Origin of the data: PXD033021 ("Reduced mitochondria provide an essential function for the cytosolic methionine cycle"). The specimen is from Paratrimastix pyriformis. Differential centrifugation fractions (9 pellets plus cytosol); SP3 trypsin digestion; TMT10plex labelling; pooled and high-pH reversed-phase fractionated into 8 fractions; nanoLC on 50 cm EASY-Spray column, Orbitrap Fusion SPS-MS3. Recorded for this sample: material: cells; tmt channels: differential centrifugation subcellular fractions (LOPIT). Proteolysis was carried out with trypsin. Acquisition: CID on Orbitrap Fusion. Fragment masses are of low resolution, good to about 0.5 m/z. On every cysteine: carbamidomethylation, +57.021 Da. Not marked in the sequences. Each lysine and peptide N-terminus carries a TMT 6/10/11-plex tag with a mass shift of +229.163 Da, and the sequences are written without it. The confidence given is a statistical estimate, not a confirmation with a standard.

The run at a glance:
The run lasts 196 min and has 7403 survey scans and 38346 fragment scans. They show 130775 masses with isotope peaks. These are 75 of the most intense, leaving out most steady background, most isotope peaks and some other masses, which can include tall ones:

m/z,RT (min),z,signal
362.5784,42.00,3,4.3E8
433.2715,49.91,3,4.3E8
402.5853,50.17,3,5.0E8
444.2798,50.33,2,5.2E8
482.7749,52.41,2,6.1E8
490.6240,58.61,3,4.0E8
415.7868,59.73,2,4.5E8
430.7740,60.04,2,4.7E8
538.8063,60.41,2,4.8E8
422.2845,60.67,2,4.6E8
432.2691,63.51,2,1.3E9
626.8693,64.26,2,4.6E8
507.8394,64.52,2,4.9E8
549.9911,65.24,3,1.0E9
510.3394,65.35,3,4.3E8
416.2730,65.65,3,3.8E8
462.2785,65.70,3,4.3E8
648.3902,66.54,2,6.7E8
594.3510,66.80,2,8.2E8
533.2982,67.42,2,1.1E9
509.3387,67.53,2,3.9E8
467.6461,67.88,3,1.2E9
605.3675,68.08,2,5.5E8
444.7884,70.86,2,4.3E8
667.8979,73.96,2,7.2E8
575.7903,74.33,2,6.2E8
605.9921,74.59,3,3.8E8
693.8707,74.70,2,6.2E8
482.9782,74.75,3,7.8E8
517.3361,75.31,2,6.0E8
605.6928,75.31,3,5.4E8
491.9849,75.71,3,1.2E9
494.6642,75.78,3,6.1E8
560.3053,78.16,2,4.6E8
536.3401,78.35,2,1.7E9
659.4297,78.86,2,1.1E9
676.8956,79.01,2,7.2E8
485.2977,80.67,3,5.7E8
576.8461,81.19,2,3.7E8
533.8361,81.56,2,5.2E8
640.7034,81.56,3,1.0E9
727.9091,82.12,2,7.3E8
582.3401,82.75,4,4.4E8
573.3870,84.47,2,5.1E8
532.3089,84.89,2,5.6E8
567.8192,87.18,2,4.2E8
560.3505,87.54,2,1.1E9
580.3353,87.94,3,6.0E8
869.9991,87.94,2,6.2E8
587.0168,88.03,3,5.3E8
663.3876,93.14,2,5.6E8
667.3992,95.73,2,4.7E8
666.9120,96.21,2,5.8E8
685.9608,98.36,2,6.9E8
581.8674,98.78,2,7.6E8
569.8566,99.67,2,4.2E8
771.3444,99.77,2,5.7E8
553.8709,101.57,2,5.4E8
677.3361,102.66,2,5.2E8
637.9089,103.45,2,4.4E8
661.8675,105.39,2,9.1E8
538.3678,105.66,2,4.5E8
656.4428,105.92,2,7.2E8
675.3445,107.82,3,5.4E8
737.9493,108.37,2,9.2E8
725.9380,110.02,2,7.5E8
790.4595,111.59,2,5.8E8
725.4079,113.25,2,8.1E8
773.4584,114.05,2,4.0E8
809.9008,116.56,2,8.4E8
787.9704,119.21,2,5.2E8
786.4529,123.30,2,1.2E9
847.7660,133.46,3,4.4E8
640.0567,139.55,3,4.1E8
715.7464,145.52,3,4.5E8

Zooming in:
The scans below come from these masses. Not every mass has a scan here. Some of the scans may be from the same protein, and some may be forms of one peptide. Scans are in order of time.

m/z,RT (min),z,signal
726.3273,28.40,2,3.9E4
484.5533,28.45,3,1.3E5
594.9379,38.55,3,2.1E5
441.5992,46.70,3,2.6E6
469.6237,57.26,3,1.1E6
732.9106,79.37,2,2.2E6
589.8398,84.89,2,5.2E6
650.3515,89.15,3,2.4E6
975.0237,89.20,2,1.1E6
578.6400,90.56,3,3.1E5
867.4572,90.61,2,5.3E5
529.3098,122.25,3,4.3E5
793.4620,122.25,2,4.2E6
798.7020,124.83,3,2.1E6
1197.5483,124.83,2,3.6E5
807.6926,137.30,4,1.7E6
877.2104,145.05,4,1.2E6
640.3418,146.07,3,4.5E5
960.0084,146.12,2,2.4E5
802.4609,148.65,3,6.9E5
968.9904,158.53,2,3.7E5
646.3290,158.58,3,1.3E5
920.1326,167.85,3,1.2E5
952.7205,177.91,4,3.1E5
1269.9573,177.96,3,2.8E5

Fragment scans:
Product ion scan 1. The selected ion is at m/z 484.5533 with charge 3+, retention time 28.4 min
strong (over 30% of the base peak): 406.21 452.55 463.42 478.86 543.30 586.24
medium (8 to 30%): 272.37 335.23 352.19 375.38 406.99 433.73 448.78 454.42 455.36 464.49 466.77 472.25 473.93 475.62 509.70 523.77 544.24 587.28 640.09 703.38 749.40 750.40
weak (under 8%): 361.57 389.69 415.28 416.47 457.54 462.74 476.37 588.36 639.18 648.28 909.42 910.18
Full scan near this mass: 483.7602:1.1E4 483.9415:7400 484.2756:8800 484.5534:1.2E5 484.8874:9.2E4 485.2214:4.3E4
Peptide call: NAGNYCHACR - confident
Source protein: Uncharacterized protein (PAPYR_2490, A0ABQ8UQD2)
Peak identities:
- y2, 335.23
- y3, 406.21
- y4, 543.30
- y4²⁺, 272.37
- y5, 703.38
- y5²⁺, 352.19
- y6²⁺, 433.73
- b2, 415.28
- b3, 472.25
- b4, 586.24
- b5, 749.40
- b5²⁺, 375.38
- b6, 909.42
- b7²⁺, 523.77
- b9²⁺, 639.18
- b6²⁺ or b3-NH3, 455.36
- parent-H2O³⁺, 478.86
- y4 13C, 544.24
- b4 13C, 587.28
- b5 13C, 750.40

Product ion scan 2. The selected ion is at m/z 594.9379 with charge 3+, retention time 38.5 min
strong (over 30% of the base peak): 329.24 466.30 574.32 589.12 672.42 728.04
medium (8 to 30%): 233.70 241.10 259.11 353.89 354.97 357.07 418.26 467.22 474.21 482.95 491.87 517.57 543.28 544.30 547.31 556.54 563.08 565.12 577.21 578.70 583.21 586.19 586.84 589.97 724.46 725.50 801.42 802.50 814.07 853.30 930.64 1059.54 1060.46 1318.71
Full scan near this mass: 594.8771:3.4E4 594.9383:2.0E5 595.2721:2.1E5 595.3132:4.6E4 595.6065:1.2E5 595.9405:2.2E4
Peptide call: SPEEEEEEEHGPR - confident
Source protein: Outer arm dynein light chain 1 (PAPYR_8653, A0ABQ8UEB2)
Peak identities:
- y3, 329.24
- y4, 466.30
- y4²⁺, 233.70
- y6, 724.46
- y7, 853.30
- y8²⁺, 491.87
- y9²⁺, 556.54
- b3, 543.28
- b4, 672.42
- b5, 801.42
- b6, 930.64
- b7, 1059.54
- b10²⁺, 728.04
- y6-H2O²⁺, 353.89
- y7-H2O²⁺, 418.26
- y8-H2O²⁺, 482.95
- y9-H2O²⁺, 547.31
- parent-H2O³⁺, 589.12
- b3 13C, 544.30
- y6 13C, 725.50
- b5 13C, 802.50

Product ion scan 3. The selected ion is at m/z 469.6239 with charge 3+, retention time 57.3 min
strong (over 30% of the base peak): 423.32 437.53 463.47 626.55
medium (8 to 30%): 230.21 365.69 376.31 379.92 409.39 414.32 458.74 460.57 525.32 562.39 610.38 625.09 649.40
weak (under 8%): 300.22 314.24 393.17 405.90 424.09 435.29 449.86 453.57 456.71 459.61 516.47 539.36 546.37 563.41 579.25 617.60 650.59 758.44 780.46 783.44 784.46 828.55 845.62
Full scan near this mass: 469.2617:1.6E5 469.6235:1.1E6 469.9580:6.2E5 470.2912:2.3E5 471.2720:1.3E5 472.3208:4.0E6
Peptide call: RVAAMSVSK - confident
Source protein: RNA helicase (PAPYR_278, A0ABQ8UVB4)
Peak identities:
- y1, 376.31
- y2, 463.47
- y3, 562.39
- y4, 649.40
- y5, 780.46
- b4²⁺, 314.24
- b5, 758.44
- b5²⁺, 379.92
- b6, 845.62
- b6²⁺, 423.32
- b8²⁺, 516.47
- b3-NH3, 539.36
- b4-NH3, 610.38
- b6-H2O²⁺, 414.32
- y3 13C, 563.41
- y4 13C, 650.59

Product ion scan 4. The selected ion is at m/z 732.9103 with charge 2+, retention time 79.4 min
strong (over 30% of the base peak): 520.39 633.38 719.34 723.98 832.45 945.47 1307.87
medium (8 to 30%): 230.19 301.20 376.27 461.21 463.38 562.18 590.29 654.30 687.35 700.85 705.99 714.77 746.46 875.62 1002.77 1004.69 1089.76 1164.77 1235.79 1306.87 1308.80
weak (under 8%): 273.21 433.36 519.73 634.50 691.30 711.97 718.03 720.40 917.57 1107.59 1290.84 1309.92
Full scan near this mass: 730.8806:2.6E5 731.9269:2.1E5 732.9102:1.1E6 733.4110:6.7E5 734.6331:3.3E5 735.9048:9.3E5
Peptide call: ACEELIGSK - confident
Source protein: Uncharacterized protein (PAPYR_2490, A0ABQ8UQD2)
Peak identities:
- y1, 376.27
- y2, 463.38
- y3, 520.39
- y4, 633.38
- y5, 746.46
- y6, 875.62
- y7, 1004.69
- y8, 1164.77
- b1, 301.20
- b2, 461.21
- b3, 590.29
- b4, 719.34
- b5, 832.45
- b6, 945.47
- b7, 1002.77
- b8, 1089.76
- a1, 273.21
- a2, 433.36
- a3, 562.18
- a4, 691.30
- a6, 917.57
- parent-H2O²⁺, 723.98
- y4 13C, 634.50
- b4 13C, 720.40

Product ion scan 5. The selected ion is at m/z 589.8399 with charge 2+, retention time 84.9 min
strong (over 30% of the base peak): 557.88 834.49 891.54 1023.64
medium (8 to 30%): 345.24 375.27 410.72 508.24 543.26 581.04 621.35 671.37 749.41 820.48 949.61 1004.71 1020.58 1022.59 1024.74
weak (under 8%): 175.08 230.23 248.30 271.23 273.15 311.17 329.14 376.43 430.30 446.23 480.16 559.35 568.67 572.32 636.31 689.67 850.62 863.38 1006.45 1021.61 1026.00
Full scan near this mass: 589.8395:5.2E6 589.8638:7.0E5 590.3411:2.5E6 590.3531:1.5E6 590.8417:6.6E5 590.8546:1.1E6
Peptide call: DYLQAAIR - confident
Source protein: RNA helicase (PAPYR_278, A0ABQ8UVB4)
Peak identities:
- y1, 175.08
- y4, 430.30
- y6, 671.37
- y7, 834.49
- b1, 345.24
- b2, 508.24
- b3, 621.35
- b4, 749.41
- b5, 820.48
- b6, 891.54
- b7, 1004.71
- y2-NH3, 271.23
- a2, 480.16
- parent-H2O²⁺, 581.04

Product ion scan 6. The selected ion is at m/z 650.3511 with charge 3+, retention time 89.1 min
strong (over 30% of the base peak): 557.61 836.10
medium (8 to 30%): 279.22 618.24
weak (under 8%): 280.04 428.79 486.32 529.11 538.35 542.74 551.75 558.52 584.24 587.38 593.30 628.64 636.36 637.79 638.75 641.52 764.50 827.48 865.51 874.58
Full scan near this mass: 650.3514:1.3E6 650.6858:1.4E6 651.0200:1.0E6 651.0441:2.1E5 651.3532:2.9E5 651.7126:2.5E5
Peptide call: EDGQTNPLTQKPY - fairly confident
Source protein: RNA helicase (PAPYR_278, A0ABQ8UVB4)
Peak identities:
- y2, 279.22
- y3, 636.36
- y4, 764.50
- y5, 865.51
- y7²⁺, 538.35
- b6, 874.58
- b7²⁺, 486.32
- b8²⁺, 542.74
- b9²⁺, 593.30
- b11²⁺, 836.10
- b9-H2O²⁺, 584.24

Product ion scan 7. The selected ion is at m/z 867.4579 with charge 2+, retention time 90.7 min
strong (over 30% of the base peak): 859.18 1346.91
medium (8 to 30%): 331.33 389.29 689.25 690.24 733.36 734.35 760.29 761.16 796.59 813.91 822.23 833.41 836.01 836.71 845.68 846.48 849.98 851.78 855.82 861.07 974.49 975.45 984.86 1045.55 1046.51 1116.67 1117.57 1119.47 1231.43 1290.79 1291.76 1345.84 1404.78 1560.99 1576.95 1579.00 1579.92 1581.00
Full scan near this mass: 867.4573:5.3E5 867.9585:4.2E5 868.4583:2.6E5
Peptide call: TLCEQLAANDTLR - confident
Source protein: Leucine rich repeat only protein 3 (PAPYR_9388, A0ABQ8UB57)
Peak identities:
- y3, 389.29
- y6, 689.25
- y7, 760.29
- y11, 1290.79
- b1, 331.33
- b4, 733.36
- b6, 974.49
- b7, 1045.55
- b8, 1116.67
- b10, 1345.84
- a5, 833.41
- y6 13C, 690.24
- b7 13C, 1046.51
- y11 13C, 1291.76

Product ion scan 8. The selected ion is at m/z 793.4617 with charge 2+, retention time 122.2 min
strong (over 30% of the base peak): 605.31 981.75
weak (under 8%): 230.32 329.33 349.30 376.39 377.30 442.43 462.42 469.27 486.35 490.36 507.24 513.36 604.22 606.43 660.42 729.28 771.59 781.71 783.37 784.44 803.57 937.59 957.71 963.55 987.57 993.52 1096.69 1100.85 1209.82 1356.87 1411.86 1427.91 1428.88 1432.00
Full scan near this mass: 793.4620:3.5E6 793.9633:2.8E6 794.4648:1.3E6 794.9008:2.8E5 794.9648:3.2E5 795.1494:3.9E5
Peptide call: FLDPTPSIPITR - confident
Source protein: Inner dynein arm light chain (PAPYR_2987, A0ABQ8UNJ6)
Peak identities:
- y4, 486.35
- y7, 783.37
- y9, 981.75
- y10, 1096.69
- y11, 1209.82
- b1, 377.30
- b2, 490.36
- b3, 605.31
- b7, 987.57
- b8, 1100.85
- b11, 1411.86
- a2, 462.42
- b3 13C, 606.43

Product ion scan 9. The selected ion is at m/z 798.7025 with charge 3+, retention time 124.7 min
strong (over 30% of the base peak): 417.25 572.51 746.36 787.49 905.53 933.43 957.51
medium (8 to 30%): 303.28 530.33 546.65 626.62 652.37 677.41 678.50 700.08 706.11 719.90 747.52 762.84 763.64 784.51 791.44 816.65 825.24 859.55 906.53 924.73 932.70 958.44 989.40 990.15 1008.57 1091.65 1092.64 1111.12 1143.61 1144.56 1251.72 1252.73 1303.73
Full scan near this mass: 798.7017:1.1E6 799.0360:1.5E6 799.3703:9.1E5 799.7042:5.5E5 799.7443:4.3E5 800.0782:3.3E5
Peptide call: ANSEDPNWCWNNFLNQR - confident
Source protein: RNA helicase (PAPYR_278, A0ABQ8UVB4)
Peak identities:
- y2, 303.28
- y3, 417.25
- y4, 530.33
- y5, 677.41
- y6, 791.44
- y7, 905.53
- y8, 1091.65
- y8²⁺, 546.65
- y9, 1251.72
- y9²⁺, 626.62
- y12²⁺, 825.24
- b5, 746.36
- b7, 957.51
- b8, 1143.61
- b8²⁺, 572.51
- b9, 1303.73
- b9²⁺, 652.37
- b12²⁺, 859.55
- b14²⁺, 989.40
- b5 13C, 747.52
- y7 13C, 906.53
- b7 13C, 958.44
- y8 13C, 1092.64
- b8 13C, 1144.56
- y9 13C, 1252.73

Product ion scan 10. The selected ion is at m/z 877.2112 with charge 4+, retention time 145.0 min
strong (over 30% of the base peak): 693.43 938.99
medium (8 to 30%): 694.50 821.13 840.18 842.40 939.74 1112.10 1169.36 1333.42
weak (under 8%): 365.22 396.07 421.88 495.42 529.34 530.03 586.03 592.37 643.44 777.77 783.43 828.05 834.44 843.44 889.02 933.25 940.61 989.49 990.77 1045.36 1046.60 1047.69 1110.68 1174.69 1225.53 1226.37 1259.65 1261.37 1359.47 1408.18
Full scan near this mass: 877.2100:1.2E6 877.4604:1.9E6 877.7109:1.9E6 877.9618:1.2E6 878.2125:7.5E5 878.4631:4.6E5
Peptide call: TPPPAPPVALNPDDVEHLEQLGFPQEIAER - tentative
Source protein: Inner dynein arm light chain (PAPYR_2987, A0ABQ8UNJ6), if the peptide is right
Peak identities:
- y7, 842.40
- y7²⁺, 421.88
- y8, 989.49
- y8²⁺, 495.42
- y9, 1046.60
- b5, 693.43
- b5 13C, 694.50
- y7 13C, 843.44

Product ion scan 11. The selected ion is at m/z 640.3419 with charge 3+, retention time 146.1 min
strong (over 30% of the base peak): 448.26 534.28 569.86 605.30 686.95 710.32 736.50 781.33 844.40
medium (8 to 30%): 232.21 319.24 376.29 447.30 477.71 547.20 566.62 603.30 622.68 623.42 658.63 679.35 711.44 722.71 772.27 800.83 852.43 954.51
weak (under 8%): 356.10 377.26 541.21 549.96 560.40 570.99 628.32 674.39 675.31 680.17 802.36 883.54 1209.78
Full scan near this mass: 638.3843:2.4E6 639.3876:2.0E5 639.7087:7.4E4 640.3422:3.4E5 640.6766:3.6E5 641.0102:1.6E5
Peptide call: DPVGLGDALAAYVESGR - confident
Source protein: Inner dynein arm light chain (PAPYR_2987, A0ABQ8UNJ6)
Peak identities:
- y2, 232.21
- y3, 319.24
- y4, 448.26
- y5, 547.20
- y6, 710.32
- y7, 781.33
- y8, 852.43
- b3, 541.21
- b7, 883.54
- b8, 954.51
- b8²⁺, 477.71
- b9²⁺, 534.28
- b10²⁺, 569.86
- b11, 1209.78
- b12²⁺, 686.95
- b13²⁺, 736.50
- b14²⁺, 800.83
- b15²⁺, 844.40

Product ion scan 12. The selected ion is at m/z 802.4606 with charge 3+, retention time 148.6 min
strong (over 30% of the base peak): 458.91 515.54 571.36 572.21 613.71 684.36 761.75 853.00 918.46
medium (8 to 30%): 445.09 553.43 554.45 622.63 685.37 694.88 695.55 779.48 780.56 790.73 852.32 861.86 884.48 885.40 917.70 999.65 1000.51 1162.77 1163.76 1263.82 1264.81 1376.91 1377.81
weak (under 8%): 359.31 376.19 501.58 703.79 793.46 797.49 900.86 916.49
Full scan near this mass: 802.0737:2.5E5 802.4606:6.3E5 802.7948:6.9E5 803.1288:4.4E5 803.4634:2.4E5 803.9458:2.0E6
Peptide call: LPLPEHIITYDSILPDIAR - confident
Source protein: Mannosyltransferase (PAPYR_2162, A0ABQ8UU14)
Peak identities:
- y3, 359.31
- y5, 571.36
- y6, 684.36
- y7, 797.49
- y8, 884.48
- y9, 999.65
- y10, 1162.77
- y11, 1263.82
- y12, 1376.91
- b3, 553.43
- b5, 779.48
- b6, 916.49
- b6²⁺, 458.91
- b7²⁺, 515.54
- b9²⁺, 622.63
- b10²⁺, 703.79
- b11²⁺, 761.75
- b13²⁺, 861.86
- b14²⁺, 918.46
- b9-H2O²⁺, 613.71
- b10-H2O²⁺, 694.88
- y6 13C, 685.37
- b5 13C, 780.56
- y9 13C, 1000.51
- y10 13C, 1163.76

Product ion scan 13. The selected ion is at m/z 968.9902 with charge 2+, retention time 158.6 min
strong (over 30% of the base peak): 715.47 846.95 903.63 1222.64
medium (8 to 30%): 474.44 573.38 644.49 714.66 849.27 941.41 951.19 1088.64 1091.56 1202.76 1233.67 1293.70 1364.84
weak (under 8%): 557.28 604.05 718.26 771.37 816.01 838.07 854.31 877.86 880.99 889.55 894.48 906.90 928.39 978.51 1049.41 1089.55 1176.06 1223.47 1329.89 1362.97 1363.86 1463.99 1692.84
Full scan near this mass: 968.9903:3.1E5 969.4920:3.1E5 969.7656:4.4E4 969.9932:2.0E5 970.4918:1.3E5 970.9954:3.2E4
Peptide call: MLVAAPEFNCSNEIL - confident
Source protein: RNA helicase (PAPYR_278, A0ABQ8UVB4)
Peak identities:
- y7, 849.27
- y10, 1222.64
- y11, 1293.70
- y12, 1364.84
- b2, 474.44
- b3, 573.38
- b4, 644.49
- b5, 715.47
- b8, 1088.64
- b9, 1202.76
- b13, 1692.84
- y5-H2O, 557.28
- y8-H2O, 978.51
- b8 13C, 1089.55
- y10 13C, 1223.47

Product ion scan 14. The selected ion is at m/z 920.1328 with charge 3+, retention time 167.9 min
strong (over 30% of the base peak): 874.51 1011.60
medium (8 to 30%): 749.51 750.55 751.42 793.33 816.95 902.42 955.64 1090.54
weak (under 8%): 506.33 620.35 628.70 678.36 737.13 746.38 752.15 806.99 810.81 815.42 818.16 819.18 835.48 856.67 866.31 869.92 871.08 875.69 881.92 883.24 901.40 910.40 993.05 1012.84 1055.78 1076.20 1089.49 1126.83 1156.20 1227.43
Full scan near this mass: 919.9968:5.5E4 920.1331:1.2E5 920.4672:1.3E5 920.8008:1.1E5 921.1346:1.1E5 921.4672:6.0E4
Peptide call: IGIDDLVHFDFMDPPAPETLMR - confident
Source protein: RNA helicase (PAPYR_278, A0ABQ8UVB4)
Peak identities:
- y6, 746.38
- y9, 1011.60
- y9²⁺, 506.33
- y15²⁺, 902.42
- y19³⁺, 749.51
- b6, 856.67
- b7, 955.64
- b12²⁺, 816.95
- b13²⁺, 874.51
- b17²⁺, 1055.78
- b20²⁺, 1227.43

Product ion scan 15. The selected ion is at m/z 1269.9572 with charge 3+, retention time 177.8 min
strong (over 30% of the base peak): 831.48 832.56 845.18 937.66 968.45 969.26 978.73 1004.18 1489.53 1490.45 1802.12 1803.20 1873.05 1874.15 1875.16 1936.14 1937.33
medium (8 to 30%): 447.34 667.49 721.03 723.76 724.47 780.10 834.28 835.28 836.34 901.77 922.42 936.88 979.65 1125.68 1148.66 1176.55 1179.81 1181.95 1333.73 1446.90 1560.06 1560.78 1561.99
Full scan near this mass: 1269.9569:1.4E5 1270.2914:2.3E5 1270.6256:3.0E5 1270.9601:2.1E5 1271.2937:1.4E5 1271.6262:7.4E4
Peptide call: TCTEISPEWLIELAPSYYDMSNFPTGEAK - fairly confident
Source protein: RNA helicase (PAPYR_278, A0ABQ8UVB4)
Peak identities:
- y2, 447.34
- y6, 831.48
- y7, 978.73
- y9, 1179.81
- y15, 1936.14
- y15²⁺, 968.45
- y16²⁺, 1004.18
- y19²⁺, 1181.95
- b9, 1333.73
- b9²⁺, 667.49
- b10, 1446.90
- b11, 1560.06
- b12²⁺, 845.18
- b13, 1802.12
- b13²⁺, 901.77
- b14, 1873.05
- b23²⁺, 1489.53
- y6 13C, 832.56
- y7 13C, 979.65
- b13 13C, 1803.20

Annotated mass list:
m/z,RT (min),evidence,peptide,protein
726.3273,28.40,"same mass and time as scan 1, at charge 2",NAGNYCHACR,Uncharacterized protein (A0ABQ8UQD2)
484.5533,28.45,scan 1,NAGNYCHACR,Uncharacterized protein (A0ABQ8UQD2)
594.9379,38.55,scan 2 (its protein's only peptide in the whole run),SPEEEEEEEHGPR,Outer arm dynein light chain 1 (A0ABQ8UEB2) (rests on one peptide)
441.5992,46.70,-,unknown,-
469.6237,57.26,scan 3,RVAAMSVSK,RNA helicase (A0ABQ8UVB4)
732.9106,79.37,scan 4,ACEELIGSK,Uncharacterized protein (A0ABQ8UQD2)
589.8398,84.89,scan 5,DYLQAAIR,RNA helicase (A0ABQ8UVB4)
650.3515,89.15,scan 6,EDGQTNPLTQKPY,RNA helicase (A0ABQ8UVB4)
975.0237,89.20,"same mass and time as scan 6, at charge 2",EDGQTNPLTQKPY,RNA helicase (A0ABQ8UVB4)
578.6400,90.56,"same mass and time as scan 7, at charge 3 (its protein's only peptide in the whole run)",TLCEQLAANDTLR,Leucine rich repeat only protein 3 (A0ABQ8UB57) (rests on one peptide)
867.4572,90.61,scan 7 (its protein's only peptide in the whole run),TLCEQLAANDTLR,Leucine rich repeat only protein 3 (A0ABQ8UB57) (rests on one peptide)
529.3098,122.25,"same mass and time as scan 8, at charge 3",FLDPTPSIPITR,Inner dynein arm light chain (A0ABQ8UNJ6)
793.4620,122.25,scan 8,FLDPTPSIPITR,Inner dynein arm light chain (A0ABQ8UNJ6)
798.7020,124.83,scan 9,ANSEDPNWCWNNFLNQR,RNA helicase (A0ABQ8UVB4)
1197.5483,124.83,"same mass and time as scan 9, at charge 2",ANSEDPNWCWNNFLNQR,RNA helicase (A0ABQ8UVB4)
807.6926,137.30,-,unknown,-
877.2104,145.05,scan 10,TPPPAPPVALNPDDVEHLEQLGFPQEIAER (uncertain),"Inner dynein arm light chain (A0ABQ8UNJ6), if the peptide is right"
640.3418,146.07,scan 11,DPVGLGDALAAYVESGR,Inner dynein arm light chain (A0ABQ8UNJ6)
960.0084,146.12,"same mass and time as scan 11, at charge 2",DPVGLGDALAAYVESGR,Inner dynein arm light chain (A0ABQ8UNJ6)
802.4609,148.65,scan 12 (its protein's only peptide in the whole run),LPLPEHIITYDSILPDIAR,Mannosyltransferase (A0ABQ8UU14) (rests on one peptide)
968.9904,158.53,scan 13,MLVAAPEFNCSNEIL,RNA helicase (A0ABQ8UVB4)
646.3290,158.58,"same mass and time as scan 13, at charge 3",MLVAAPEFNCSNEIL,RNA helicase (A0ABQ8UVB4)
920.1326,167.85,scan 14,IGIDDLVHFDFMDPPAPETLMR,RNA helicase (A0ABQ8UVB4)
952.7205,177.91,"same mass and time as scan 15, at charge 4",TCTEISPEWLIELAPSYYDMSNFPTGEAK,RNA helicase (A0ABQ8UVB4)
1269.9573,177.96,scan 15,TCTEISPEWLIELAPSYYDMSNFPTGEAK,RNA helicase (A0ABQ8UVB4)

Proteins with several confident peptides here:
- Scans 1 and 4: 2 peptides of Uncharacterized protein (PAPYR_2490, A0ABQ8UQD2). These scans cover residues 52-61 and 217-225 of its 476 residues.
- Scans 3, 5, 6, 9, 13, 14 and 15: 7 peptides of RNA helicase (PAPYR_278, A0ABQ8UVB4). These scans cover residues 1076-1088, 1159-1167, 1294-1301, 1481-1502, 1538-1552, 1600-1616 and 1713-1741 of its 1791 residues.
- Scans 8 and 11: 2 peptides of Inner dynein arm light chain (PAPYR_2987, A0ABQ8UNJ6). These scans cover residues 456-467 and 1251-1267 of its 1419 residues. Scan 10 may belong here too.